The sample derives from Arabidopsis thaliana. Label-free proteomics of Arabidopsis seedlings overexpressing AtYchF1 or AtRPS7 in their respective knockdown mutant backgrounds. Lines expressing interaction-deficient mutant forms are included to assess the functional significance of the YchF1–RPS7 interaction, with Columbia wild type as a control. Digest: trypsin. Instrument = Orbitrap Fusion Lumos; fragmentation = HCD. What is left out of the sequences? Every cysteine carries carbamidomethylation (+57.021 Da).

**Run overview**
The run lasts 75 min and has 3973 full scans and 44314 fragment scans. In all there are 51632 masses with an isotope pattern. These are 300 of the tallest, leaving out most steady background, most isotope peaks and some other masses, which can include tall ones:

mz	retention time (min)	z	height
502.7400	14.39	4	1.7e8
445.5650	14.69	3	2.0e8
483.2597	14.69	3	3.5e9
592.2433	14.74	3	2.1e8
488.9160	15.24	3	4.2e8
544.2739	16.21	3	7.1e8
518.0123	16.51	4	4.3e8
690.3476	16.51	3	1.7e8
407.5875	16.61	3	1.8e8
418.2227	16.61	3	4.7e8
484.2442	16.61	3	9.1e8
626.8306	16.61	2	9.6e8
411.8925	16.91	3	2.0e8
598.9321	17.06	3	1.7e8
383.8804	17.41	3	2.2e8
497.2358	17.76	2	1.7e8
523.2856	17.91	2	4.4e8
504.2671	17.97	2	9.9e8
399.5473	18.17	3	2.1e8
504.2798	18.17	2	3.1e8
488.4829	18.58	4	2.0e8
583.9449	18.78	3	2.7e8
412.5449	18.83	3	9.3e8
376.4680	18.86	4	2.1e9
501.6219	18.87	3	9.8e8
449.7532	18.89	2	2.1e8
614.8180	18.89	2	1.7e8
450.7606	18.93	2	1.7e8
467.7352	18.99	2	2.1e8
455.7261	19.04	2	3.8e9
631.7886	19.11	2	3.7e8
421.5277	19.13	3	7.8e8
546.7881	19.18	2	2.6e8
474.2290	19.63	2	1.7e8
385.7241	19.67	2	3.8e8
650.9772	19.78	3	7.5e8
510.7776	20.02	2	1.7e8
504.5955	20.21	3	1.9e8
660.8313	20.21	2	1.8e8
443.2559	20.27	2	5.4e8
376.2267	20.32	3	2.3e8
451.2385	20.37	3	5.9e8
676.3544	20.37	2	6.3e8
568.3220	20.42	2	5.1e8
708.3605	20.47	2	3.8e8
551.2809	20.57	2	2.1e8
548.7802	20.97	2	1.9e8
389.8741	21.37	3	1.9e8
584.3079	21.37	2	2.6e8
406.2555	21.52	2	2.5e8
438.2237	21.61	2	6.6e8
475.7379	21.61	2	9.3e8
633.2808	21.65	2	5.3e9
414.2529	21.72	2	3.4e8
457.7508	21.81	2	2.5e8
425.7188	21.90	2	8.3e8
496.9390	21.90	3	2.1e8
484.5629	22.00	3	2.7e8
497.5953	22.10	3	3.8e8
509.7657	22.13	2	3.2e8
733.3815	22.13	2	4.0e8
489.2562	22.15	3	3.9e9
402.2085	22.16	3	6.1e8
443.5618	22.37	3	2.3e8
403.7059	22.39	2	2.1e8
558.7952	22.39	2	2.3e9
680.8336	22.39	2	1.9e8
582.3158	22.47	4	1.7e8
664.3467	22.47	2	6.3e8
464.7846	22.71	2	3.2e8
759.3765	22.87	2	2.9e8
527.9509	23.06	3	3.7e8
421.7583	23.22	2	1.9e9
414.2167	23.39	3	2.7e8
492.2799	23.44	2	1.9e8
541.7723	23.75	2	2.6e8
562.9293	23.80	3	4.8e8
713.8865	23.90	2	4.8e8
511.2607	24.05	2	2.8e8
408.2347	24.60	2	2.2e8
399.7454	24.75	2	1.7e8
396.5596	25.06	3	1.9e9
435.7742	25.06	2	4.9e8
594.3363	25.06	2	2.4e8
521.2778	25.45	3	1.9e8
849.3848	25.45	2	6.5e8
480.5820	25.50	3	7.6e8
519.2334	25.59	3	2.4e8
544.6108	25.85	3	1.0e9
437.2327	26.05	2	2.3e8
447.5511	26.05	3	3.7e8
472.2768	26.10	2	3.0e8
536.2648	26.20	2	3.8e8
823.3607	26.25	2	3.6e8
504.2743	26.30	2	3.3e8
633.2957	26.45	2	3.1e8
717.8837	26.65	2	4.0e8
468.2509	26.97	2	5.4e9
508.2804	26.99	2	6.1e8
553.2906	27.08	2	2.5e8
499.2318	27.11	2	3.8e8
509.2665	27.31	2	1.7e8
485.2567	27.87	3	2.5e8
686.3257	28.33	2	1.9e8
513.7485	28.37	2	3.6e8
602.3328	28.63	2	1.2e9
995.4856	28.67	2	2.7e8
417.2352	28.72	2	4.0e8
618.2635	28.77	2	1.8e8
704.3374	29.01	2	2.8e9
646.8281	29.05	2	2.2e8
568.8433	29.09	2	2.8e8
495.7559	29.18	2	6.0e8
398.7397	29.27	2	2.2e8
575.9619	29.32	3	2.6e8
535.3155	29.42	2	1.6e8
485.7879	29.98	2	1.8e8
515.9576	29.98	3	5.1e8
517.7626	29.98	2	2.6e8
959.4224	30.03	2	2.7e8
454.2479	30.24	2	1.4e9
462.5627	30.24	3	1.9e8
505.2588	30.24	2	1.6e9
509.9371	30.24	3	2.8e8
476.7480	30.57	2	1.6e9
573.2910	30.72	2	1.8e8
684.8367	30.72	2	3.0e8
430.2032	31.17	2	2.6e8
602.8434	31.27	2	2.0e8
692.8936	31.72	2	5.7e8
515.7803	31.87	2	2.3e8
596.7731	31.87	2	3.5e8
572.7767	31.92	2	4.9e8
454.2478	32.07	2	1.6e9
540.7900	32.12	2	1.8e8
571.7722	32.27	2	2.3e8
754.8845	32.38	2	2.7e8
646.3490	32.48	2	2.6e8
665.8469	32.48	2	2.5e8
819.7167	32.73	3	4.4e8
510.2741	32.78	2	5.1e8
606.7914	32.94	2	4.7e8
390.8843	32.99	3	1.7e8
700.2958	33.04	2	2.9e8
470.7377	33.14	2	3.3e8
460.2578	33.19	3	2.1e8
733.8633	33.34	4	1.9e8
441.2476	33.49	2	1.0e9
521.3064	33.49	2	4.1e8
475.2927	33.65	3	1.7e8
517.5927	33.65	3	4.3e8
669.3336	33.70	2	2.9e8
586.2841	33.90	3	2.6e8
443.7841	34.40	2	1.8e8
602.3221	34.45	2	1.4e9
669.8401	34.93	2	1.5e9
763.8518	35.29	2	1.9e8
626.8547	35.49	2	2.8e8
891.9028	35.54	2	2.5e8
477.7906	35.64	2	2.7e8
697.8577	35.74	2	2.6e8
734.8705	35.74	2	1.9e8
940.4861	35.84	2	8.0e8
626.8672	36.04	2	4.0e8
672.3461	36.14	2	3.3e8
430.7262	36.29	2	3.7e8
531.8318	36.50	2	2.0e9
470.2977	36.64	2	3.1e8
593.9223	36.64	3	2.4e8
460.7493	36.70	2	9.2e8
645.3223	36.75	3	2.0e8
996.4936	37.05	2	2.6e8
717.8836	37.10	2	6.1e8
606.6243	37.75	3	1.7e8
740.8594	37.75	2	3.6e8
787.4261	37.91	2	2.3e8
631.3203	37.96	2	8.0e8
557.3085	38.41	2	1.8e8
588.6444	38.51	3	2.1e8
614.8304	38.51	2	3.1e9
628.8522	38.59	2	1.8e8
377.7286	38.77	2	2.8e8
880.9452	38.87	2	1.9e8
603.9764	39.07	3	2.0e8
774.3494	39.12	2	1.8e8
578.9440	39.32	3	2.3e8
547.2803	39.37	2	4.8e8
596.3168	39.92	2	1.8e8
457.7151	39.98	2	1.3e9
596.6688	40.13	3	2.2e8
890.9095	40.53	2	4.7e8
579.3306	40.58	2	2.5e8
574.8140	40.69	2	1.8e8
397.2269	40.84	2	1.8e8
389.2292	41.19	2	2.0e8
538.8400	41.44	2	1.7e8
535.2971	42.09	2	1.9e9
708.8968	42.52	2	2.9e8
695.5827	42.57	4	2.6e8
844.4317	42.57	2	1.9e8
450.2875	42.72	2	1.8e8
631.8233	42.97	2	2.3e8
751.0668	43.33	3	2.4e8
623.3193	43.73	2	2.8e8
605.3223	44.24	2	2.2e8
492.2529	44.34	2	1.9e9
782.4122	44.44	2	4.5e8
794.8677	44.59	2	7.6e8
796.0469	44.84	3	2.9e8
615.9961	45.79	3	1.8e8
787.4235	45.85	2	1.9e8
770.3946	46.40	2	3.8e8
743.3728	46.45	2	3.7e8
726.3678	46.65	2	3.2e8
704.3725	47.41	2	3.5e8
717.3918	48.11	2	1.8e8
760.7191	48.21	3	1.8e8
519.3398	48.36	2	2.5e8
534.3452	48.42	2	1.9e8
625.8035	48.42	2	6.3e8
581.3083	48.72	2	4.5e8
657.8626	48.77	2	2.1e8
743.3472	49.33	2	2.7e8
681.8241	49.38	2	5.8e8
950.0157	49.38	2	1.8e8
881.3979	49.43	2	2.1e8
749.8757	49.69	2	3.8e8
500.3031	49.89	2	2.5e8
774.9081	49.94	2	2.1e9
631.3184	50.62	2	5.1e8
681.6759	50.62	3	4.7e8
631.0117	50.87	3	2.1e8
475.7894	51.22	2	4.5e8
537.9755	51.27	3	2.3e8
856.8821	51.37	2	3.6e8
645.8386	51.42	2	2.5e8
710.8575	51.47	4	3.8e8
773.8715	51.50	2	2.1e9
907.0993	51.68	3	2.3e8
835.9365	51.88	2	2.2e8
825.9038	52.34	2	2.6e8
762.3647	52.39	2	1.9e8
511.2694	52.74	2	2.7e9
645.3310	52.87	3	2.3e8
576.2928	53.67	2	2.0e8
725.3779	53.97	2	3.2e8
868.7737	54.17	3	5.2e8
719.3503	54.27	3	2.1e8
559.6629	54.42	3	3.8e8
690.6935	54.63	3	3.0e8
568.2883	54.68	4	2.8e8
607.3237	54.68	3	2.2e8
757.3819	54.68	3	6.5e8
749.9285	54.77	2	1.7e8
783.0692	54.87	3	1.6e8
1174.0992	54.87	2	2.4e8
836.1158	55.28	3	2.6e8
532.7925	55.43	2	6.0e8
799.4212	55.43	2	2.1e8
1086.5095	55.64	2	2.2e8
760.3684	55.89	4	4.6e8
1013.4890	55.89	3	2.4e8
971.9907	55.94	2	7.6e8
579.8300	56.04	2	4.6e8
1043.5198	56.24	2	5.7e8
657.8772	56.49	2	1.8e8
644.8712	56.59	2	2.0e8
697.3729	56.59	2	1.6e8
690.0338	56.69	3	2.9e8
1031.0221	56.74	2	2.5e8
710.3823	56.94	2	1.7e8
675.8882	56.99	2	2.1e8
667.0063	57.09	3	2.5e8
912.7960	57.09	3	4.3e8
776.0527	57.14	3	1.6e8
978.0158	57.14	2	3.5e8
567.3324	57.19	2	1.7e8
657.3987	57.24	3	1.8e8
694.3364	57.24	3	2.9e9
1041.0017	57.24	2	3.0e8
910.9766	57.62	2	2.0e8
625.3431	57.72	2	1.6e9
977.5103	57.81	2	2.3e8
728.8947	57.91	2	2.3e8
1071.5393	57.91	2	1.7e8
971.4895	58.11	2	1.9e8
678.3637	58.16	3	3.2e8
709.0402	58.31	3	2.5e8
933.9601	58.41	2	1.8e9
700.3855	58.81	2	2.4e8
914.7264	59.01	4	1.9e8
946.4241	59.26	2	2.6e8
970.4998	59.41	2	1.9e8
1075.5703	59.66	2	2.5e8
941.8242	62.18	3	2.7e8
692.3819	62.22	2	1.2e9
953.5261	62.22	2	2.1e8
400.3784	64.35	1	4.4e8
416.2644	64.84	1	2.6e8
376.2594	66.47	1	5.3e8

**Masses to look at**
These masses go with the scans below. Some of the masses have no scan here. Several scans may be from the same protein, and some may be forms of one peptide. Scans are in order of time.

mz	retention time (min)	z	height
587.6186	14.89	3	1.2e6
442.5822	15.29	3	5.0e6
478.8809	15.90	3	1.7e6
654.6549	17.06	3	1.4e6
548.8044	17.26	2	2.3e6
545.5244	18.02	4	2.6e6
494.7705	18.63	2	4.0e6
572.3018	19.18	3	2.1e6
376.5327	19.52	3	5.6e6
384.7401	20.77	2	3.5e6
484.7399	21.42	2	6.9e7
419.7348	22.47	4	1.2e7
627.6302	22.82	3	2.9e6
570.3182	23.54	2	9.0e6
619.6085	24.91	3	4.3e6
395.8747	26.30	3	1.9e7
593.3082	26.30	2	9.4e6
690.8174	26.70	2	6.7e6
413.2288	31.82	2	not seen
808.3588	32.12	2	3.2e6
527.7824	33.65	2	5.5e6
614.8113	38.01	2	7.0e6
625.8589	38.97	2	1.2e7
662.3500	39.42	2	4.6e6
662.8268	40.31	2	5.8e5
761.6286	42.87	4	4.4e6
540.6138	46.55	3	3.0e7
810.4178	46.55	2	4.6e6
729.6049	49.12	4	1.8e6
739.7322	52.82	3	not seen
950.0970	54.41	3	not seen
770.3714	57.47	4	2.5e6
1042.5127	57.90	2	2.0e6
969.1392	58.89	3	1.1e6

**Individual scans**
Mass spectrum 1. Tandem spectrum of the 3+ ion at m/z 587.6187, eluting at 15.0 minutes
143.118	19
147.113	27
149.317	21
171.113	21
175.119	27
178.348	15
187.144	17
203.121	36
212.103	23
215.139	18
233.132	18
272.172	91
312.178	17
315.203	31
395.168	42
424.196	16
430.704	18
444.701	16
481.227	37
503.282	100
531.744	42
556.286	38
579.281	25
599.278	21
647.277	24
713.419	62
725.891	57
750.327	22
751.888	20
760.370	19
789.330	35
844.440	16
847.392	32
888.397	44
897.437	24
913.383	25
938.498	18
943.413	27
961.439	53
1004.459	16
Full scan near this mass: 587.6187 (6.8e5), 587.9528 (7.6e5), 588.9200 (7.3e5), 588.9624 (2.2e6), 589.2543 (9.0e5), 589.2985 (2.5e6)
Call: VHHQGDDVCPIPGTTK, 0.85
Source protein: Probable aldo-keto reductase 4 (At1g60710, Q93ZN2) (or a close relative)
Peak annotations: {"y1": 147.11, "b7 2+": 395.17, "b8 2+": 444.70, "y5": 503.28, "y7": 713.42, "b7": 789.33, "b8": 888.40}

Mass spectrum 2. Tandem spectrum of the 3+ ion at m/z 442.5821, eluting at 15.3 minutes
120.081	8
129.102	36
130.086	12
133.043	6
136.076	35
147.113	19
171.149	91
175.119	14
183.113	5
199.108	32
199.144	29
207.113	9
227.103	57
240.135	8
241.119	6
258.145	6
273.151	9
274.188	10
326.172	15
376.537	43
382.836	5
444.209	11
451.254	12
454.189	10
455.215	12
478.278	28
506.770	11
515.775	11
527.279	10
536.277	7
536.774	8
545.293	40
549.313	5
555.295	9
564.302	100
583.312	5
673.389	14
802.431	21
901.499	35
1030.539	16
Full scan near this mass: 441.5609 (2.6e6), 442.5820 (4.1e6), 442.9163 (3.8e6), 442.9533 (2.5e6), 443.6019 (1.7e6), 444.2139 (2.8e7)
Call: VVPEVEKPATEK, 0.99
Source protein: hypothetical protein (At1g56580, A0A178WAJ6)
Peak annotations: {"y1-H2O": 129.10, "y1-NH3": 130.09, "y1": 147.11, "a2": 171.15, "internal PE-CO": 199.11, "b2": 199.14, "internal PE": 227.10, "y2-H2O": 258.15, "y5 2+": 273.15, "internal VPE": 326.17, "y10 3+": 376.54, "y8 2+": 451.25, "internal PEVE": 455.22, "y9-H2O 2+": 506.77, "y9 2+": 515.78, "y5-H2O": 527.28, "y5": 545.29, "y10-H2O 2+": 555.30, "y10 2+": 564.30, "internal PEVEK": 583.31, "y6": 673.39, "y7": 802.43, "y8": 901.50, "y9": 1030.54}

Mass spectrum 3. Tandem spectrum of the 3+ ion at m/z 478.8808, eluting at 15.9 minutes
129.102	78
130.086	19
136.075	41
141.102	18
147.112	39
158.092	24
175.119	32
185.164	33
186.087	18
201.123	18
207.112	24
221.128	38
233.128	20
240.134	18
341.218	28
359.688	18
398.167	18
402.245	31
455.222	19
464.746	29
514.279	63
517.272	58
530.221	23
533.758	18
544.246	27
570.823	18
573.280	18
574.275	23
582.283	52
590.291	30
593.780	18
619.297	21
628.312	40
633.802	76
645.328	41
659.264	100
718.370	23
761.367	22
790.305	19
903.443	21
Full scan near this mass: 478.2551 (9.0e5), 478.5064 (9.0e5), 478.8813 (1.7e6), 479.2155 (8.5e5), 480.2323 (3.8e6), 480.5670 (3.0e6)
Call: DREEEMQDLNR, 0.99
Source protein: Transmembrane emp24 domain-containing protein p24delta10 (At1g69460, Q8VY92)
Peak annotations: {"y1-NH3": 158.09, "y1": 175.12, "y3": 402.25, "y4": 517.27, "b4": 530.22, "y5-NH3": 628.31, "y5": 645.33, "b5": 659.26, "b6": 790.31}

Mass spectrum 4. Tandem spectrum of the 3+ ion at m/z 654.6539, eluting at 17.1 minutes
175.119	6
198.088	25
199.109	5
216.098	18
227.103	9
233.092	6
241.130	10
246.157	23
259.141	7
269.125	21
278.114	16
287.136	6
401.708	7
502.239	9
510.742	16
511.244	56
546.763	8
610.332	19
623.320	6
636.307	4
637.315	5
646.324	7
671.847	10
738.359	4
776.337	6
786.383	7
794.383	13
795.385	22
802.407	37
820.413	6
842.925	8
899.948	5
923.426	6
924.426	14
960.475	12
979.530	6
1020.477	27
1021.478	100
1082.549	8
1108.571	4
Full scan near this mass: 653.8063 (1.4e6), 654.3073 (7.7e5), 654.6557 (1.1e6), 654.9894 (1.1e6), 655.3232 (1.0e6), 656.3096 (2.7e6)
Call: YNIDNPHEGQALPQTHK, 0.90
Source protein: Transmembrane emp24 domain-containing protein p24delta10 (At1g69460, Q8VY92)
Peak annotations: {"b2": 278.11, "y5": 610.33, "y11 2+": 623.32, "y12 2+": 671.85, "y14 2+": 786.38, "y15 2+": 842.93, "y16 2+": 899.95, "y9": 979.53, "y10": 1108.57}
Probably mixed in: AGSAPEGTQFDAR/2 at m/z 653.81, with y1 175.12, b3 216.10, y2 246.16, b4 287.14, y5 636.31, y7 794.38, y8 923.43, y9 1020.48

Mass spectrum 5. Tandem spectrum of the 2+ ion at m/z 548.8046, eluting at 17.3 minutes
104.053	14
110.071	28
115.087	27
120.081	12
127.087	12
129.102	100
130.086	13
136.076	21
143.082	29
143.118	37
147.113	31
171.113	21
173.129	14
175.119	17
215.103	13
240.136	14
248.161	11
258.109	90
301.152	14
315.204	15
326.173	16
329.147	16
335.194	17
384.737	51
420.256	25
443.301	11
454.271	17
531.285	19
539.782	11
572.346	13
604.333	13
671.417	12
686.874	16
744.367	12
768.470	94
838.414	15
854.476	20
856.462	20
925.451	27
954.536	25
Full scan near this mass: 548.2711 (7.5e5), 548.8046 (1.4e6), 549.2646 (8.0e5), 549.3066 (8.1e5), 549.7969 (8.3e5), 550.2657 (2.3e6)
Call: (carb)-VDAPVEKPAK, 0.85
Source protein: Large ribosomal subunit protein eL6z (RPL6A, Q9FZ76)
Peak annotations: {"a1": 115.09, "y1-H2O": 129.10, "y1-NH3": 130.09, "b1": 143.08, "y1": 147.11, "b2": 258.11, "a3": 301.15, "y3": 315.20, "internal PVE": 326.17, "b3": 329.15, "y7 2+": 384.74, "y8 2+": 420.26, "y4": 443.30, "internal PVEK": 454.27, "y5": 572.35, "y6": 671.42, "y7": 768.47, "y9": 954.54}

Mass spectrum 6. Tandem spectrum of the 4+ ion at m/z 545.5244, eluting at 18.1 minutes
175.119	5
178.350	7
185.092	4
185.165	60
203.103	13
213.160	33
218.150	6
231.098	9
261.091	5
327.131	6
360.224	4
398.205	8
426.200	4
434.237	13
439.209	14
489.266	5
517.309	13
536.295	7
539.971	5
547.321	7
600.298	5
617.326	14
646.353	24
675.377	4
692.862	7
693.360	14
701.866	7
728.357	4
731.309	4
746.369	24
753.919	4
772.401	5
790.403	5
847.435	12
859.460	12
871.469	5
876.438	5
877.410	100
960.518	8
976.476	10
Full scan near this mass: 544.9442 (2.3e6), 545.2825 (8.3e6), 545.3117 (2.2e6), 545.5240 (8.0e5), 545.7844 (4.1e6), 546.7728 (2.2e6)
Call: AVKDGEEGLLVHGGNSPTNER, 0.60
Source protein: Thiohydroximate-O-sulfate sulfur/sulfate-lyase (nitrile-forming) NSP5 (NSP5, Q93XW5), if the peptide is right
Peak annotations: {"y1": 175.12, "b6": 600.30, "y15 2+": 790.40}
Probably mixed in: ETGGVEAASLR/2 at m/z 545.28, with b2 231.10, y5 517.31, y6 646.35, y9 859.46, y10 960.52

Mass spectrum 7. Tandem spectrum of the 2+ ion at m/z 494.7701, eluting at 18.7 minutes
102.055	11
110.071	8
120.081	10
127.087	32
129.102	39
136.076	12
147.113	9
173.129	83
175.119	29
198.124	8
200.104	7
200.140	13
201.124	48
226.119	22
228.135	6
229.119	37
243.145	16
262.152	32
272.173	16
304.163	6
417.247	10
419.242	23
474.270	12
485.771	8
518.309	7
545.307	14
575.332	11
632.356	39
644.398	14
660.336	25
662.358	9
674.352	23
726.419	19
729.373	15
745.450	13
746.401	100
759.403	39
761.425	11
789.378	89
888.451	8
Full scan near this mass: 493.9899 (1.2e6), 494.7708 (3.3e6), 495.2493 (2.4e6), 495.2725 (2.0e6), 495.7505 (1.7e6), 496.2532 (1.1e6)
Call: (carb)-AKNGGVFPR, 0.45; or AK(carb)NGGVFPR, 0.45
These differ only in where the modification sits.
Source protein: Large ribosomal subunit protein eL6z (RPL6A, Q9FZ76) (or a close relative)
Peak annotations for the first candidate: {"Imm-F": 120.08, "y1": 175.12, "b2-NH3": 226.12, "b2": 243.15, "y2": 272.17, "y3": 419.24, "p-H2O 2+": 485.77, "y4": 518.31, "y5": 575.33, "y6": 632.36, "y7-NH3": 729.37, "y7": 746.40}

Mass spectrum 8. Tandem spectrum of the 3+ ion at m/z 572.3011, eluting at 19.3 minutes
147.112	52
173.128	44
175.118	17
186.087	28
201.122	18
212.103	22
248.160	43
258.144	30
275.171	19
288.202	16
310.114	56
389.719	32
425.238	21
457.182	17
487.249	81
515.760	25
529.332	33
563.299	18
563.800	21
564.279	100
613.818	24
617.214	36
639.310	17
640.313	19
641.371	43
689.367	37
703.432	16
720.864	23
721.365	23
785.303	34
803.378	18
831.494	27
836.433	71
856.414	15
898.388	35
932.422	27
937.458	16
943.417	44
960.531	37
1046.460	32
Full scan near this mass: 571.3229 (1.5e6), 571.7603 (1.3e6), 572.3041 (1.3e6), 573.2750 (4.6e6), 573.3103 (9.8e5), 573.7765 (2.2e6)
Call: GRVNTLHAYDVVDQK, 0.99
Source protein: Thiohydroximate-O-sulfate sulfur/sulfate-lyase (nitrile-forming) NSP5 (NSP5, Q93XW5)
Peak annotations: {"y1": 147.11, "y2-NH3": 258.14, "y2": 275.17, "b7 2+": 389.72, "b8 2+": 425.24, "b10 2+": 564.28, "b11 2+": 613.82, "b6": 641.37, "b13 2+": 720.86, "b13 2+ 13C": 721.37, "y8": 937.46}

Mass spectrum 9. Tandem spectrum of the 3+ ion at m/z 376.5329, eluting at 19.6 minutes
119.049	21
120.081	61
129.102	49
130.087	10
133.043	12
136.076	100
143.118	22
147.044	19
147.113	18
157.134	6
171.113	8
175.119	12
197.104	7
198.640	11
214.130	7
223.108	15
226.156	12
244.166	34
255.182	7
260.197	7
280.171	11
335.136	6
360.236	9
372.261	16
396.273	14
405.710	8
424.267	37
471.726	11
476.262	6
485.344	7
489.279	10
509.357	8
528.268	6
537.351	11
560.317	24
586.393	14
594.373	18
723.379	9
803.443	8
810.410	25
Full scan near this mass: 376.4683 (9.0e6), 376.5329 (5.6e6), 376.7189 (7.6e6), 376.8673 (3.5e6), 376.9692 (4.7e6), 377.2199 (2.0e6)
Call: FGISYAEGKR, 0.99
Source protein: Probable aldo-keto reductase 4 (At1g60710, Q93ZN2)
Peak annotations: {"Imm-F": 120.08, "Imm-Y": 136.08, "y1": 175.12, "y3": 360.24, "y7 2+": 405.71, "y4": 489.28, "y5": 560.32, "y6": 723.38, "y7": 810.41}
Probably mixed in: YGRPLLGCTIKPK/4 at m/z 376.47, with y1 147.11, y2 244.17, y3 372.26, y4 485.34, y5 586.39, y7 803.44

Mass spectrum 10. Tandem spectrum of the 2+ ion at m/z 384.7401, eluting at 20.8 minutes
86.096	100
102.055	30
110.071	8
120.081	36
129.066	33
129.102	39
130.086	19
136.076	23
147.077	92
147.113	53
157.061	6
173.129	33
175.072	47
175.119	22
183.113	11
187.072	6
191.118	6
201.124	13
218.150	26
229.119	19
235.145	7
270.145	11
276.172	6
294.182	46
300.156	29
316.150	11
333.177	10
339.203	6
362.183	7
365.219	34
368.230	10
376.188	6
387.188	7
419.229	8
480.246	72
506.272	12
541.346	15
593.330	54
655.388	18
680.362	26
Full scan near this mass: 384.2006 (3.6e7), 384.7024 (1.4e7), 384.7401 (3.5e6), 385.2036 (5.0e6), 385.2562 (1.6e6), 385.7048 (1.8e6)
Call: INGVPLR, 0.95
Source protein: Large ribosomal subunit protein eL6z (RPL6A, Q9FZ76) (or a close relative)
Peak annotations: {"Imm-L/I": 86.10, "y1": 175.12, "y3-NH3": 368.23, "y5": 541.35, "y6": 655.39}

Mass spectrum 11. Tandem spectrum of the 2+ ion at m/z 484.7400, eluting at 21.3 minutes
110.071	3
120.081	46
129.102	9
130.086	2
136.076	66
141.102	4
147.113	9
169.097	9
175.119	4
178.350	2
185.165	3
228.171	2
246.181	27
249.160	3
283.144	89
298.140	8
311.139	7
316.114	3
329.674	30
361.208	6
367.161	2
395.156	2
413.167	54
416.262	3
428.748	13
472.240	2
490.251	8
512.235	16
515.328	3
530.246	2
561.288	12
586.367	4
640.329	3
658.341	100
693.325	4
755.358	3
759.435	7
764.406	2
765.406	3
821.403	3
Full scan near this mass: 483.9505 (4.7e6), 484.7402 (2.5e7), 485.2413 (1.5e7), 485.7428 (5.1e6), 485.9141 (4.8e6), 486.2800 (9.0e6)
Call: FYPAEDVK, 0.99
Source protein: Large ribosomal subunit protein eL6z (RPL6A, Q9FZ76) (or a close relative)
Peak annotations: {"Imm-F": 120.08, "y1-H2O": 129.10, "y1-NH3": 130.09, "Imm-Y": 136.08, "internal PA-CO": 141.10, "y1": 147.11, "internal PA": 169.10, "y2-H2O": 228.17, "y2": 246.18, "a2": 283.14, "internal PAE": 298.14, "b2": 311.14, "internal AED": 316.11, "y6 2+": 329.67, "y3": 361.21, "internal PAED": 413.17, "y4-H2O": 472.24, "y4": 490.25, "internal PAEDV": 512.24, "y5": 561.29, "y6-H2O": 640.33, "y6": 658.34, "y7": 821.40}
Probably mixed in: KAPGGAPANVAVGIAR/3 at m/z 483.62, with y1 175.12, y4 416.26, y5 515.33, y6 586.37, b9 764.41

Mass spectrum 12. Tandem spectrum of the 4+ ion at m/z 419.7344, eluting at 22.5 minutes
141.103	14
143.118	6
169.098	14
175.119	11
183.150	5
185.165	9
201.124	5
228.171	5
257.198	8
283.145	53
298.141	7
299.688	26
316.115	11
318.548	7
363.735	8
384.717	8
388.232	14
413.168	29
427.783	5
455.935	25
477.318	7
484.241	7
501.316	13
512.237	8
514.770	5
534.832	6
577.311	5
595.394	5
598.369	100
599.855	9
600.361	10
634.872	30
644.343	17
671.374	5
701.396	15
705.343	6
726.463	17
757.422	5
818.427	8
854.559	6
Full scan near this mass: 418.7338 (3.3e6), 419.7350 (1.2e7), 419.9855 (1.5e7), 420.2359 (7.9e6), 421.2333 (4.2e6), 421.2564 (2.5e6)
Call: FYPAEDVKKPLVNR, 0.99
Source protein: Large ribosomal subunit protein eL6z (RPL6A, Q9FZ76)
Peak annotations: {"internal PA-CO": 141.10, "internal PA": 169.10, "y1": 175.12, "internal VK": 228.17, "internal KK": 257.20, "a2": 283.15, "internal PAE": 298.14, "y5 2+": 299.69, "internal AED": 316.12, "y8 3+": 318.55, "y6 2+": 363.74, "y3": 388.23, "internal PAED": 413.17, "y7 2+": 427.78, "y12 3+": 455.94, "y8 2+": 477.32, "y4": 501.32, "internal PAEDV": 512.24, "y9 2+": 534.83, "y5": 598.37, "y11 2+": 634.87, "y6": 726.46, "y7": 854.56}

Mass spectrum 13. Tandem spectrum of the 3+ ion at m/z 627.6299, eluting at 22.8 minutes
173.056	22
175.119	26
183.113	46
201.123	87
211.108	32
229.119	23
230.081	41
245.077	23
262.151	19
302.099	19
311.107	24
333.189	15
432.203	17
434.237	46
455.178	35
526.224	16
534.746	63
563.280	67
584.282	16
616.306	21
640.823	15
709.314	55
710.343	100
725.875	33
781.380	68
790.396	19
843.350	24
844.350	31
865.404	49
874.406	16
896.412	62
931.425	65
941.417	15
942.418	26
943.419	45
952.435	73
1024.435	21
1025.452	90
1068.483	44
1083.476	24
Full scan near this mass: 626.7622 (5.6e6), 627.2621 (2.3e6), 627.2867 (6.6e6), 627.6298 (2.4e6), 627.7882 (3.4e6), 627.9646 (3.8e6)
Call: DGEEGLLVHGGNSPTNER, 0.99
Source protein: Thiohydroximate-O-sulfate sulfur/sulfate-lyase (nitrile-forming) NSP5 (NSP5, Q93XW5)
Peak annotations: {"b2": 173.06, "y1": 175.12, "b3": 302.10, "y10 2+": 534.75, "y11 2+": 584.28, "y5": 616.31, "y12 2+": 640.82, "y14 2+": 725.88, "y15 2+": 790.40, "y8": 874.41, "y9": 931.43, "y10": 1068.48}
Probably mixed in: EVEDAFETSAR/2 at m/z 627.29, with b2 229.12, y3 333.19, y4 434.24, y5 563.28, y7 781.38, y8 896.41, y9 1025.45

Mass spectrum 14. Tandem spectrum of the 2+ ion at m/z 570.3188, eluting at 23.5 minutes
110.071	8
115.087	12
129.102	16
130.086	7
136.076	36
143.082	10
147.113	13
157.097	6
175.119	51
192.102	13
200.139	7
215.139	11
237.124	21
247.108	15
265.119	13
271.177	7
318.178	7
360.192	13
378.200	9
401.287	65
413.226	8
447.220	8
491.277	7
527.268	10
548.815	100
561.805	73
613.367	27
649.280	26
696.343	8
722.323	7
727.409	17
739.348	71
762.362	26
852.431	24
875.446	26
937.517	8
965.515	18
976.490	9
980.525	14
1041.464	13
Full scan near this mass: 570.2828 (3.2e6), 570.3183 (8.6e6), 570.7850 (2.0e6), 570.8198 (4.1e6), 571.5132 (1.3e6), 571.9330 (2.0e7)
Call: (carb)-VNRNPDLIR, 0.85
Source protein: Large ribosomal subunit protein eL6z (RPL6A, Q9FZ76) (or a close relative)
Peak annotations: {"a1": 115.09, "b1": 143.08, "y1": 175.12, "y2-NH3": 271.18, "y3": 401.29, "b3": 413.23, "b4": 527.27, "p-NH3 2+": 561.81, "y5": 613.37, "b6-NH3": 722.32, "y6": 727.41, "b6": 739.35, "b7": 852.43, "a8": 937.52, "b8": 965.52, "y8-NH3": 980.53}

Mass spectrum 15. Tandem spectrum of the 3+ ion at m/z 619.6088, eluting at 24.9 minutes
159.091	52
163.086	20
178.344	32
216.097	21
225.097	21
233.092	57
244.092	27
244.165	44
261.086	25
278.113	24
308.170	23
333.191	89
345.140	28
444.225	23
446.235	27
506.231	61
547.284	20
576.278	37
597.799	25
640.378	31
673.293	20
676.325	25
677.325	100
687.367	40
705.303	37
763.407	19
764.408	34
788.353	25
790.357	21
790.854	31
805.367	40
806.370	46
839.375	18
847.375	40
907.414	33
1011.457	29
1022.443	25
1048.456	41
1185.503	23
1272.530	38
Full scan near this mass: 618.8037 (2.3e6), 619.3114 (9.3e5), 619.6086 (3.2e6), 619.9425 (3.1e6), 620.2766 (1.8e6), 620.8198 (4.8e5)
Call: YNGLHSYDTETNEWK, 0.99
Source protein: Thiohydroximate-O-sulfate sulfur/sulfate-lyase (nitrile-forming) NSP5 (NSP5, Q93XW5)
Peak annotations: {"Imm-W": 159.09, "internal TN": 216.10, "internal HS": 225.10, "internal NE": 244.09, "b2-NH3": 261.09, "b2": 278.11, "internal GLH": 308.17, "y2": 333.19, "internal ETN": 345.14, "y3-H2O": 444.23, "y4": 576.28, "y5": 677.33, "y11 2+": 705.30, "y6-H2O": 788.35, "y13 2+": 790.36, "y13 2+ 13C": 790.85, "y6": 806.37, "y14 2+": 847.38, "y7": 907.41, "y8": 1022.44, "y9": 1185.50, "y10": 1272.53}

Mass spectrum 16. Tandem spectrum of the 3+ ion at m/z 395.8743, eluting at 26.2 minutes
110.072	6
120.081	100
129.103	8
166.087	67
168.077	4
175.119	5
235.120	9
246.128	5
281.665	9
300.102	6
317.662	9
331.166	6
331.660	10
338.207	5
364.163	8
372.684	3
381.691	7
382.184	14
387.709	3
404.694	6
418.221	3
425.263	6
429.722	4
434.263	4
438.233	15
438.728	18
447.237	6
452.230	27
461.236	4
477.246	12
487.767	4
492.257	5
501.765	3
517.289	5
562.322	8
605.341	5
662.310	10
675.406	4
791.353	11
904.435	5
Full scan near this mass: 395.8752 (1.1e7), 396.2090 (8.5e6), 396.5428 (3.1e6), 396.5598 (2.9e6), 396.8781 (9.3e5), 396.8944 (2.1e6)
Call: QGMKPHELVF, 0.90
Source protein: Large ribosomal subunit protein eL6z (RPL6A, Q9FZ76) (or a close relative)
Peak annotations: {"Imm-H": 110.07, "Imm-F": 120.08, "y1": 166.09, "b2-H2O": 168.08, "internal PH": 235.12, "b3-NH3": 300.10, "b6-H2O 2+": 331.17, "b6-NH3 2+": 331.66, "internal PHE": 364.16, "b7 2+": 404.69, "b8-H2O 2+": 452.23, "b8 2+": 461.24, "internal PHEL": 477.25, "y8-NH3 2+": 492.26, "b9-H2O 2+": 501.77, "b6-NH3": 662.31, "b7-NH3": 791.35, "b8-NH3": 904.44}

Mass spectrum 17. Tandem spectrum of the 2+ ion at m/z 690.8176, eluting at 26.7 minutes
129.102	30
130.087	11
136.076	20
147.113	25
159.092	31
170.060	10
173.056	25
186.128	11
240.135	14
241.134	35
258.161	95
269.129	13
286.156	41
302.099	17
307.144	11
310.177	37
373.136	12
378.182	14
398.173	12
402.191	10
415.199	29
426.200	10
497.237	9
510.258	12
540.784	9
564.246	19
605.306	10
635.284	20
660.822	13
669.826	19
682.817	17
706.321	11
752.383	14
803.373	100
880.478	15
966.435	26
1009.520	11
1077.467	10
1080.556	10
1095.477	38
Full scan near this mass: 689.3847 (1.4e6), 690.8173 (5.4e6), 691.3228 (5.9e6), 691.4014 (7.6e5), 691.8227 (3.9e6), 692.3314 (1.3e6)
Call: WVEYPAAGEACK, 0.99
Source protein: Thiohydroximate-O-sulfate sulfur/sulfate-lyase (nitrile-forming) NSP5 (NSP5, Q93XW5)
Peak annotations: {"y1-H2O": 129.10, "y1-NH3": 130.09, "Imm-Y": 136.08, "y1": 147.11, "Imm-W": 159.09, "internal PAA": 240.14, "a2": 258.16, "b2": 286.16, "y2": 307.14, "y3": 378.18, "y8 2+": 402.19, "b3": 415.20, "internal PAAGE": 426.20, "internal PAAGEA": 497.24, "y5": 564.25, "y6": 635.28, "y7": 706.32, "y8": 803.37, "y9": 966.44, "y10-H2O": 1077.47, "y10": 1095.48}

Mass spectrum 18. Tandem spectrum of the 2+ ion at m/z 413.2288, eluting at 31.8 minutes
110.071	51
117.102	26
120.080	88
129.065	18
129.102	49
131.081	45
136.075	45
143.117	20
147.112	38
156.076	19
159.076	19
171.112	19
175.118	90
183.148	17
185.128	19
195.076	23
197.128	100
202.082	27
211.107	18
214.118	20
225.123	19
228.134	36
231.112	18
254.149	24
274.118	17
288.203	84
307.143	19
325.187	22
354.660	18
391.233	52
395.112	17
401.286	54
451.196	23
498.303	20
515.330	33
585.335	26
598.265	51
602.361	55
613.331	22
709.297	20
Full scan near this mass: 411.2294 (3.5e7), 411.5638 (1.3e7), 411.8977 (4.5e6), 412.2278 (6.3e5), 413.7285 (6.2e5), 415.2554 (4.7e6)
Call: SAYLPFK, 0.90
Source protein: Preprotein translocase subunit SCY1, chloroplastic (SCY1, Q38885)
Peak annotations: {"Imm-F": 120.08, "y1-H2O": 129.10, "a2": 131.08, "Imm-Y": 136.08, "y1": 147.11, "b2": 159.08, "y3": 391.23}

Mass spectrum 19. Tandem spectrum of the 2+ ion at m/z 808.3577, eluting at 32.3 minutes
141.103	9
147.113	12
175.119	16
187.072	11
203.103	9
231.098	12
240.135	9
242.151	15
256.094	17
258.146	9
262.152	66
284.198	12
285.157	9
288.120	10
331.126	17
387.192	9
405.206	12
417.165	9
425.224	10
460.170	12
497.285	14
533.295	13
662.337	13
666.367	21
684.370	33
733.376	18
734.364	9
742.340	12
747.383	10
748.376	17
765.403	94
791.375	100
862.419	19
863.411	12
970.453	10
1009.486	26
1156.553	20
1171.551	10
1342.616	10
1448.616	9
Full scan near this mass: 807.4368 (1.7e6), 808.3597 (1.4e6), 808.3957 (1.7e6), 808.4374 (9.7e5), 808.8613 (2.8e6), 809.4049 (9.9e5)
Call: (carb)-TEGEFFEAEKEEK, 0.90
Source protein: Large ribosomal subunit protein eL6z (RPL6A, Q9FZ76) (or a close relative)
Peak annotations: {"y1": 147.11, "b2-H2O": 256.09, "y2-H2O": 258.15, "b3": 331.13, "y3-H2O": 387.19, "b4": 460.17, "y4": 533.30, "y5": 662.34, "y6": 733.38, "y7": 862.42, "y8": 1009.49, "y9": 1156.55, "y11": 1342.62}

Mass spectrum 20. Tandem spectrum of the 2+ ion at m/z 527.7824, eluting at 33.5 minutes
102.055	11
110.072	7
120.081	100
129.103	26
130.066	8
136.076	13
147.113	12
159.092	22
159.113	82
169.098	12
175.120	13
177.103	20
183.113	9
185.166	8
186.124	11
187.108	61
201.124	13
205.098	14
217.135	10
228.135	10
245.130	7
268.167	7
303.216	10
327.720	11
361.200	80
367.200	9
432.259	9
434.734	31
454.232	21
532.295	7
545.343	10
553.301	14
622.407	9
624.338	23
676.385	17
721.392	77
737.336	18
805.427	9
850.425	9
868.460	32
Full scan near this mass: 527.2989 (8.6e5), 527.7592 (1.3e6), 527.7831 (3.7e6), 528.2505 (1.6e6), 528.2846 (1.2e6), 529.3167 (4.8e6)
Call: SVFPAVSYGK, 0.99
Source protein: Thiohydroximate-O-sulfate sulfur/sulfate-lyase (nitrile-forming) NSP5 (NSP5, Q93XW5)
Peak annotations: {"Imm-F": 120.08, "y1-H2O": 129.10, "Imm-Y": 136.08, "y1": 147.11, "a2": 159.11, "b2-H2O": 169.10, "y2-H2O": 186.12, "b2": 187.11, "internal FP-CO": 217.14, "internal FP": 245.13, "internal PAV": 268.17, "y7 2+": 361.20, "y3": 367.20, "y8 2+": 434.73, "y4": 454.23, "y5": 553.30, "y6": 624.34, "y7": 721.39, "y8": 868.46}

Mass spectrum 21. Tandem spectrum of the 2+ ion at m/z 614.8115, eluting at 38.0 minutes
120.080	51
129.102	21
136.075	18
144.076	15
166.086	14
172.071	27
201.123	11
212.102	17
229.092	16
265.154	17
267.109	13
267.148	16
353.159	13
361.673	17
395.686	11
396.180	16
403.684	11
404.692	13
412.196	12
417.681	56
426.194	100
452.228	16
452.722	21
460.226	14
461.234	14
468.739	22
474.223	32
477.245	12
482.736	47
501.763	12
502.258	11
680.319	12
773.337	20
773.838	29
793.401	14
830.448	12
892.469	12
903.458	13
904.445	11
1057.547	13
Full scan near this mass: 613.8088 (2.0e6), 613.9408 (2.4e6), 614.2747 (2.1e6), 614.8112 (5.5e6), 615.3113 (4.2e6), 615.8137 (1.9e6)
Against scan 16, the neutral mass is about 43.01 Da heavier. Recurring here: scan 16's y1. Moved by the same mass, divided by the ion's charge: that scan's b7 2+ to 426.19, b8 2+ to 482.74.
Call: (carb)-QGMKPHELVF, 0.90
Source protein: Large ribosomal subunit protein eL6z (RPL6A, Q9FZ76) (or a close relative)
Peak annotations: {"Imm-F": 120.08, "a1": 144.08, "y1": 166.09, "b1": 172.07, "b2": 229.09, "y2": 265.15, "internal HE": 267.11, "b6-NH3 2+": 353.16, "b6 2+": 361.67, "b7-NH3 2+": 417.68, "b7 2+": 426.19, "b8-NH3 2+": 474.22, "internal PHEL": 477.25, "b8 2+": 482.74, "y9": 1057.55}

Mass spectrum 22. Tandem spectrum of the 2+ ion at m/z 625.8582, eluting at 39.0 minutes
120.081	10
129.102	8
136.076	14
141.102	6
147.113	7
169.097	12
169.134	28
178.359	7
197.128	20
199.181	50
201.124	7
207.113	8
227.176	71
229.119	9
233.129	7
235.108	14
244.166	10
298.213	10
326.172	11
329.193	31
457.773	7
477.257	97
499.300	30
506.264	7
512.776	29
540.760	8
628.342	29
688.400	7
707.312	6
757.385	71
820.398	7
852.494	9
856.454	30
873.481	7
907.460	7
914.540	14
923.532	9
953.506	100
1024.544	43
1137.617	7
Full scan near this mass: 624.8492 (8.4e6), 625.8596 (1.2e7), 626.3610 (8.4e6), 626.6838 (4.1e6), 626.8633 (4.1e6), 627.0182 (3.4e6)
Call: LLAPVEEGLPGR, 0.99
Source protein: Thiohydroximate-O-sulfate sulfur/sulfate-lyase (nitrile-forming) NSP5 (NSP5, Q93XW5)
Peak annotations: {"internal AP-CO": 141.10, "internal AP": 169.10, "internal PV-CO": 169.13, "internal PV": 197.13, "a2": 199.18, "internal VE-CO": 201.12, "b2": 227.18, "internal VE": 229.12, "b3": 298.21, "internal PVE": 326.17, "y3": 329.19, "y9 2+": 477.26, "y5": 499.30, "y10 2+": 512.78, "y6": 628.34, "y7": 757.39, "y8": 856.45, "y9": 953.51, "y10": 1024.54}

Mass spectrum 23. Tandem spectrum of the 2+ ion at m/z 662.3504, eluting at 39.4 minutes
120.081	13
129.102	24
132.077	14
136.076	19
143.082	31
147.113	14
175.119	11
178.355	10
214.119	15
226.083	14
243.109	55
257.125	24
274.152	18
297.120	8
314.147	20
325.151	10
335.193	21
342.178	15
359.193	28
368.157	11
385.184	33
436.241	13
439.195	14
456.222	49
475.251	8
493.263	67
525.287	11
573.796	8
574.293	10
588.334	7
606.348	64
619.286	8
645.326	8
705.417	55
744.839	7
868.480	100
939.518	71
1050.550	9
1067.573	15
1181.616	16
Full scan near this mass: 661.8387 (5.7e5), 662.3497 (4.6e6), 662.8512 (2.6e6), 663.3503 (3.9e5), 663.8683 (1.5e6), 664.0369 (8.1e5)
Call: (carb)-VNQAYVIGTSTK, 0.85
Source protein: Large ribosomal subunit protein eL6z (RPL6A, Q9FZ76) (or a close relative)
Peak annotations: {"y1-H2O": 129.10, "Imm-Y": 136.08, "b1": 143.08, "y1": 147.11, "internal NQ": 243.11, "b2": 257.13, "internal NQA": 314.15, "y3": 335.19, "internal IGTS": 359.19, "b3-NH3": 368.16, "b3": 385.18, "y4": 436.24, "b4-NH3": 439.20, "b4": 456.22, "y5-H2O": 475.25, "y5": 493.26, "y10-H2O 2+": 525.29, "y6-H2O": 588.33, "y6": 606.35, "b5": 619.29, "y7": 705.42, "y8": 868.48, "y9": 939.52, "y10-NH3": 1050.55, "y10": 1067.57, "y11": 1181.62}

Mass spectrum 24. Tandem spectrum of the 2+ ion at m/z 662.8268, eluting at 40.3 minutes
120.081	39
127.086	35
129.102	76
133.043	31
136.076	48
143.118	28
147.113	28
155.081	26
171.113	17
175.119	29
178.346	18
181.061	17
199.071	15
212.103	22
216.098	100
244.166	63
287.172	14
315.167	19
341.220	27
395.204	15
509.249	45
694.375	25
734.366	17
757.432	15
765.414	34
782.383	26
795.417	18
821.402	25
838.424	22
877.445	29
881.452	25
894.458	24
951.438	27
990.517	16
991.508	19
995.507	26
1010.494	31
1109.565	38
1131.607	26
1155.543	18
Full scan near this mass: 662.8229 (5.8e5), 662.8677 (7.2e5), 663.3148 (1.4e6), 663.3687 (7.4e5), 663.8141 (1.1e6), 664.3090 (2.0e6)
Call: SQVEVMEFEVK, 0.99
Source protein: Transmembrane emp24 domain-containing protein p24delta10 (At1g69460, Q8VY92)
Peak annotations: {"Imm-F": 120.08, "y1-H2O": 129.10, "y1": 147.11, "b2-NH3": 199.07, "b2": 216.10, "a3": 287.17, "b3": 315.17, "y6": 782.38, "y7": 881.45, "y8": 1010.49, "y9": 1109.57}
Probably mixed in: AVCTEAGMFALR/2 at m/z 663.32, with b2 171.11, y1 175.12, y6 694.38, y7 765.41, y8 894.46, y9 995.51, y10 1155.54

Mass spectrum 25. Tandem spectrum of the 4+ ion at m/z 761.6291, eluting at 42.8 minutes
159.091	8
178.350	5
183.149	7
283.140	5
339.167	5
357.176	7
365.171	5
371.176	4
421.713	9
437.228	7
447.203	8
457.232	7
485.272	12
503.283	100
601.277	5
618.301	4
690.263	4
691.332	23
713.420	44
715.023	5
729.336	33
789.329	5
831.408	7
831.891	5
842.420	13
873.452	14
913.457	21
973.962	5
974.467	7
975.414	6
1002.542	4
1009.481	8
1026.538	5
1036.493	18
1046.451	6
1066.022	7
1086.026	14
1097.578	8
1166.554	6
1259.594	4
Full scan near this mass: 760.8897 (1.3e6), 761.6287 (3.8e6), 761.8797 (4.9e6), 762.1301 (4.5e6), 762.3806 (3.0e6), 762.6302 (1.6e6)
Against scan 1, the neutral mass is about 1282.65 Da heavier. Recurring here: scan 1's y5 and y7. Shifted by that mass, divided by the ion's charge: that scan's b7 2+ to 1036.49 (b19 2+ here), b8 2+ to 1086.03 (b20 2+ here).
Call: KGCTPGQLALAWVHHQGDDVCPIPGTTK, 0.90
Source protein: Probable aldo-keto reductase 4 (At1g60710, Q93ZN2)
Peak annotations: {"Imm-W": 159.09, "internal PGQ": 283.14, "internal PGTT": 357.18, "b7 2+": 365.17, "internal CPI": 371.18, "b8 2+": 421.71, "y8 2+": 437.23, "b4": 447.20, "b9 2+": 457.23, "y5-H2O": 485.27, "y5": 503.28, "b6": 601.28, "b19 3+": 691.33, "y7": 713.42, "b7": 729.34, "b8": 842.42, "y8": 873.45, "b9": 913.46, "y17 2+": 973.96, "y17 2+ 13C": 974.47, "y18 2+": 1009.48, "b10": 1026.54, "b19 2+": 1036.49, "y19 2+": 1066.02, "b20 2+": 1086.03, "b11": 1097.58, "y12": 1259.59}

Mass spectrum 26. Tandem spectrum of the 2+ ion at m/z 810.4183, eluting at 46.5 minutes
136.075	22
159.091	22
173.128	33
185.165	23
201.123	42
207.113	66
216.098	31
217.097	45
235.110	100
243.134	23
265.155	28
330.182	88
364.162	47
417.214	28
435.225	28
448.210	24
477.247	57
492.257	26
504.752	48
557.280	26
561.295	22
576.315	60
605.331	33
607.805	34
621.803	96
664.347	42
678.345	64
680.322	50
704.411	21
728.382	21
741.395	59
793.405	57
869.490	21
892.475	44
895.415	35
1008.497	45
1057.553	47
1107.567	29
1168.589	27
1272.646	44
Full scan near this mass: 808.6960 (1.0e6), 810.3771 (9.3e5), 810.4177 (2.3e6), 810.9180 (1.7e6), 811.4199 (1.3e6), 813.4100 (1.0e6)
Compared with scan 21, the neutral mass is about 391.21 Da heavier. Shared peaks include that scan's y2 and y9. Moved by the same mass, divided by the ion's charge: scan 21's b6 2+ to 557.28 (b10 2+ here), b7 2+ to 621.80 (b11 2+ here), b8 2+ to 678.35 (b12 2+ here).
Call: FSLSQGMKPHELVF, 0.99
Source protein: Large ribosomal subunit protein eL6z (RPL6A, Q9FZ76)
Peak annotations: {"internal SL-CO": 173.13, "internal SL": 201.12, "a2": 207.11, "internal SQ": 216.10, "b2-H2O": 217.10, "b2": 235.11, "internal EL": 243.13, "y2": 265.16, "b3-H2O": 330.18, "internal PHE": 364.16, "b4-H2O": 417.21, "b4": 435.23, "internal PHEL": 477.25, "y8-NH3 2+": 492.26, "b10 2+": 557.28, "internal PHELV": 576.32, "b11 2+": 621.80, "b12 2+": 678.35, "y6": 741.40, "y7": 869.49, "y9": 1057.55, "y10-NH3": 1168.59, "y11": 1272.65}

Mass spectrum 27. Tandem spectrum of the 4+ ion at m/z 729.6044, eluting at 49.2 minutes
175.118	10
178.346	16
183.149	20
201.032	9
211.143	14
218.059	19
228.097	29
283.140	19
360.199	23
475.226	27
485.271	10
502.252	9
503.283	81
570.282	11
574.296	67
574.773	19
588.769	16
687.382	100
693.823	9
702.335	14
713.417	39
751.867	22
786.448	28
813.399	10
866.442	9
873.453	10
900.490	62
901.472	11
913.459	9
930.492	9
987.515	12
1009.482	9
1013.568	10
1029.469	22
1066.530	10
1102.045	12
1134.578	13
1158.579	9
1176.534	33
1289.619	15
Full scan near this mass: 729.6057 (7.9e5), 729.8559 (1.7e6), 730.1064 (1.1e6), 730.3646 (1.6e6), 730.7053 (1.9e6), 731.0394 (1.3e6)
Compared with scan 25, this peptide measures about 128.10 Da lighter. Recurring here: that scan's y5, y7, y8 and y18 2+.
Call: GCTPGQLALAWVHHQGDDVCPIPGTTK, 0.60
Source protein: Probable aldo-keto reductase 4 (At1g60710, Q93ZN2), if the peptide is right
Peak annotations: {"b2": 218.06, "internal PGQ": 283.14, "y5-H2O": 485.27, "internal VHHQ": 502.25, "y5": 503.28, "y7": 713.42, "y24 3+": 866.44, "y8": 873.45, "y18 2+": 1009.48}
Probably mixed in: SSSLQSHTSNFLNVLVDANR/3 at m/z 730.37, with y1 175.12, y3 360.20, y4 475.23, y5 574.30, y6 687.38, y7 786.45, y8 900.49, y9 1013.57, b11 1176.53, b12 1289.62

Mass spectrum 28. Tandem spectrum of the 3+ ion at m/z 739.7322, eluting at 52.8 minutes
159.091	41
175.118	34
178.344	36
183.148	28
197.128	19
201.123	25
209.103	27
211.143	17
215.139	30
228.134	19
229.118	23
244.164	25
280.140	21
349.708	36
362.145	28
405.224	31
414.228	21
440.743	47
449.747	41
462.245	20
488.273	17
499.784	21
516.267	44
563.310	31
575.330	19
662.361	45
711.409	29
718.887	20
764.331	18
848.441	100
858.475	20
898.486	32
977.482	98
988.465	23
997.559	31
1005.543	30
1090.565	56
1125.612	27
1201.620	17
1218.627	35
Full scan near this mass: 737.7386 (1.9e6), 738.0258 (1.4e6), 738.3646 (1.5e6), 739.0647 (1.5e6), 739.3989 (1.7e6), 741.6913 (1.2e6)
Call: AHAVHPITAVQIEWSLWTR with an M+2 precursor, 0.99
Source protein: Probable aldo-keto reductase 4 (At1g60710, Q93ZN2)
Peak annotations: {"Imm-W": 159.09, "y1": 175.12, "internal PI-CO": 183.15, "internal IT-H2O": 197.13, "internal SL": 201.12, "b2": 209.10, "internal PI": 211.14, "internal IT": 215.14, "internal VQ": 228.13, "b3": 280.14, "b8-H2O 2+": 405.22, "b8 2+": 414.23, "b9-H2O 2+": 440.74, "b9 2+": 449.75, "y3": 462.25, "a5": 488.27, "b5": 516.27, "b11 2+": 563.31, "y4": 575.33, "y5": 662.36, "y6": 848.44, "b9": 898.49, "y7": 977.48, "b10": 997.56, "y8": 1090.57, "b11": 1125.61, "y9": 1218.63}

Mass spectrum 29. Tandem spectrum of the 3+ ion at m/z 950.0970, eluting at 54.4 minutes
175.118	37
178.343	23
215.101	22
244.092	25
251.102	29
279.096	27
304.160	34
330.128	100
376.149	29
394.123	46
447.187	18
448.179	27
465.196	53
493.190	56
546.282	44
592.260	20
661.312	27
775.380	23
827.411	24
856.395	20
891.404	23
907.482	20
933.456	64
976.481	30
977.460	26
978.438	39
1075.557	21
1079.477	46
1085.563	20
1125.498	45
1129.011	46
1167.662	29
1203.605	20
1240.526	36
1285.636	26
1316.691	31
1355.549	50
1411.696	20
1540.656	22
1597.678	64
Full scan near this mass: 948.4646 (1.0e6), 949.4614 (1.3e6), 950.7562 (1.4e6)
Call: VDDYVVGFNELGGKDDFSTEDLEER, 0.99
Source protein: Thioredoxin domain-containing protein 9 homolog (At2g18990, O64628)
Peak annotations: {"y1": 175.12, "b2": 215.10, "internal NE": 244.09, "internal DY-CO": 251.10, "internal DY": 279.10, "y2": 304.16, "b3": 330.13, "internal DDY": 394.12, "internal GFNE": 448.18, "a4": 465.20, "b4": 493.19, "y4": 546.28, "b5": 592.26, "y5": 661.31, "y7": 891.40, "y8": 978.44, "y19 2+": 1079.48, "y9": 1125.50, "y20 2+": 1129.01, "y10": 1240.53, "y11": 1355.55, "y13": 1540.66, "y14": 1597.68}

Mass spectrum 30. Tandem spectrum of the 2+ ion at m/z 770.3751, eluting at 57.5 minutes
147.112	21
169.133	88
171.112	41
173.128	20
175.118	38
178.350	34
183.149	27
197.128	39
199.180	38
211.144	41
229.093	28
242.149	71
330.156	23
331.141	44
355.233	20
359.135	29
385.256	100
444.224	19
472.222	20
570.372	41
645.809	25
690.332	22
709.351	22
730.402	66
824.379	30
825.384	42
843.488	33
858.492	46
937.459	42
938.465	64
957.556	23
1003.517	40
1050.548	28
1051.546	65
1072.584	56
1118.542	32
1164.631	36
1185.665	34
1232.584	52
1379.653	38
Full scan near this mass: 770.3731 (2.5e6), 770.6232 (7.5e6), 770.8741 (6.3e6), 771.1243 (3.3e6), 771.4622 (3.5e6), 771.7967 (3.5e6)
Call: unknown
A peptide near this m/z would explain some peaks: GNGFLLLDSDFNVK/2 at m/z 769.90, with y1 147.11, b3 229.09, y6 709.35, y7 824.38, y8 937.46, y9 1050.55

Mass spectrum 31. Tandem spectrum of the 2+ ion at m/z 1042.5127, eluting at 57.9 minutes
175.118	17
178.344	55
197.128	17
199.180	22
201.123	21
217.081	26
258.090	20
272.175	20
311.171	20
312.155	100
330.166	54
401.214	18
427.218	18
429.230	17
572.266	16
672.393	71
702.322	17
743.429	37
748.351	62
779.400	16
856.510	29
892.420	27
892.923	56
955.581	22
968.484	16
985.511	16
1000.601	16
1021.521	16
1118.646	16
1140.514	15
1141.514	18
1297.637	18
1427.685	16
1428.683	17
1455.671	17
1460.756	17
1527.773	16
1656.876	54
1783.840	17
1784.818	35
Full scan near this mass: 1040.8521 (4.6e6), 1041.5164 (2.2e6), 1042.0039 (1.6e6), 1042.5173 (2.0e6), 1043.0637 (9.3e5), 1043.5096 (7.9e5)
Call: SLLDTVNSIHEEMYYLR with an M+1 precursor, 0.40; or SLLDTVN(deam)SIHEEMYYLR, 0.05
Either deamidation, or the instrument picked a heavier isotope.
Source protein: Transmembrane emp24 domain-containing protein p24delta10 (At1g69460, Q8VY92), if the peptide is right
Peak annotations for the first candidate: {"y1": 175.12, "b2": 201.12, "b4": 429.23, "y8": 1140.51, "y8 13C": 1141.51}

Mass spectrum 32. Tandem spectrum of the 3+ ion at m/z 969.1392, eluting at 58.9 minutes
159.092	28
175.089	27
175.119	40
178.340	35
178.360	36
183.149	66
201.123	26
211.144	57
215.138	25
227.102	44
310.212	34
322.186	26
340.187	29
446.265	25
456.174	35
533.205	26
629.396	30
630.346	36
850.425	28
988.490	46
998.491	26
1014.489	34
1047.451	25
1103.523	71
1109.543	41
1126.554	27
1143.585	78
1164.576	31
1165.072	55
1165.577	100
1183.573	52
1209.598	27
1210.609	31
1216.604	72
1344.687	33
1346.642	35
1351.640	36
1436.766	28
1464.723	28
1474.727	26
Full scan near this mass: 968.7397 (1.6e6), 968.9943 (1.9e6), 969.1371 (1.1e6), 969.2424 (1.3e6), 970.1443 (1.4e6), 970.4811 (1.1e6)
Call: AMEDKIDDEIASLEKLDEDDLEVLR with an M+1 precursor, 0.90
Source protein: Thioredoxin domain-containing protein 9 homolog (At2g18990, O64628)
Peak annotations: {"a2": 175.09, "y1": 175.12, "y5": 629.40, "y8": 988.49, "b18-H2O 2+": 1014.49, "y9": 1103.52, "y20 2+": 1165.58, "y10": 1216.60, "y11": 1344.69}

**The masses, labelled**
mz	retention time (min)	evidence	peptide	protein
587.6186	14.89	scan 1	VHHQGDDVCPIPGTTK	At1g60710 (or a close relative)
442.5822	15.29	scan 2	VVPEVEKPATEK	hypothetical protein (A0A178WAJ6)
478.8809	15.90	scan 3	DREEEMQDLNR	At1g69460
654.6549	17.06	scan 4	YNIDNPHEGQALPQTHK	At1g69460
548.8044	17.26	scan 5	(carb)-VDAPVEKPAK	RPL6A
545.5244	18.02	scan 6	AVKDGEEGLLVHGGNSPTNER (uncertain)	NSP5, if the peptide is right
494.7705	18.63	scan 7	(carb)-AKNGGVFPR (site uncertain)	RPL6A (or a close relative)
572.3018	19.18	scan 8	GRVNTLHAYDVVDQK	NSP5
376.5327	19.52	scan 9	FGISYAEGKR	At1g60710
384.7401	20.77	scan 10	INGVPLR	RPL6A (or a close relative)
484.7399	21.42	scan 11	FYPAEDVK	RPL6A (or a close relative)
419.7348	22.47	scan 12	FYPAEDVKKPLVNR	RPL6A
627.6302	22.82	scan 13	DGEEGLLVHGGNSPTNER	NSP5
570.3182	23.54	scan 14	(carb)-VNRNPDLIR	RPL6A (or a close relative)
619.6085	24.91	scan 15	YNGLHSYDTETNEWK	NSP5
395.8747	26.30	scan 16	QGMKPHELVF	RPL6A (or a close relative)
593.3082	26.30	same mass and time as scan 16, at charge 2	QGMKPHELVF	RPL6A (or a close relative)
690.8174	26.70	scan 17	WVEYPAAGEACK	NSP5
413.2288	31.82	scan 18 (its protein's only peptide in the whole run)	SAYLPFK	SCY1 (rests on one peptide)
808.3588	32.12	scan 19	(carb)-TEGEFFEAEKEEK	RPL6A (or a close relative)
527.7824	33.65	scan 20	SVFPAVSYGK	NSP5
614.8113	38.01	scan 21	(carb)-QGMKPHELVF	RPL6A (or a close relative)
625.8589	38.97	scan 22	LLAPVEEGLPGR	NSP5
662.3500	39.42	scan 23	(carb)-VNQAYVIGTSTK	RPL6A (or a close relative)
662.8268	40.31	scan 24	SQVEVMEFEVK	At1g69460
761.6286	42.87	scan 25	KGCTPGQLALAWVHHQGDDVCPIPGTTK	At1g60710
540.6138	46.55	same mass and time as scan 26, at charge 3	FSLSQGMKPHELVF	RPL6A
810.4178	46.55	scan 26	FSLSQGMKPHELVF	RPL6A
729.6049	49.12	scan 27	GCTPGQLALAWVHHQGDDVCPIPGTTK (uncertain)	At1g60710, if the peptide is right
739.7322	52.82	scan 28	AHAVHPITAVQIEWSLWTR with an M+2 precursor	At1g60710
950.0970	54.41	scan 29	VDDYVVGFNELGGKDDFSTEDLEER	At2g18990
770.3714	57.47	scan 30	unassigned	-
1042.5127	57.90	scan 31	SLLDTVNSIHEEMYYLR with an M+1 precursor (only a guess)	At1g69460, if the peptide is right
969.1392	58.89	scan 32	AMEDKIDDEIASLEKLDEDDLEVLR with an M+1 precursor	At2g18990

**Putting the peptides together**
- Scans 1, 9, 25 and 28: 4 peptides of Probable aldo-keto reductase 4 (At1g60710, Q93ZN2). These scans cover residues 90-99, 170-188 and 260-287 of its 345 residues. 1 of the peptides could also come from a close relative. Scan 27 may belong here too.
- Scans 3, 4 and 24: 3 peptides of Transmembrane emp24 domain-containing protein p24delta10 (At1g69460, Q8VY92). These scans cover residues 51-67, 138-148 and 166-176 of its 214 residues. Scan 31 may belong here too.
- Scans 5, 7, 10, 11, 12, 14, 16, 19, 21, 23 and 26: 10 peptides of Large ribosomal subunit protein eL6z (RPL6A, Q9FZ76). These scans cover residues 10-18, 39-47, 54-77, 126-132, 134-145, 172-184 and 220-233 of its 233 residues. 7 of the peptides could also come from a close relative.
- Scans 8, 13, 15, 17, 20 and 22: 6 peptides of Thiohydroximate-O-sulfate sulfur/sulfate-lyase (nitrile-forming) NSP5 (NSP5, Q93XW5). These scans cover residues 97-123, 145-171, 223-232 and 294-311 of its 326 residues. Scan 6 may belong here too.
- Scans 29 and 32: 2 peptides of Thioredoxin domain-containing protein 9 homolog (At2g18990, O64628). These scans cover residues 19-43 and 148-172 of its 211 residues.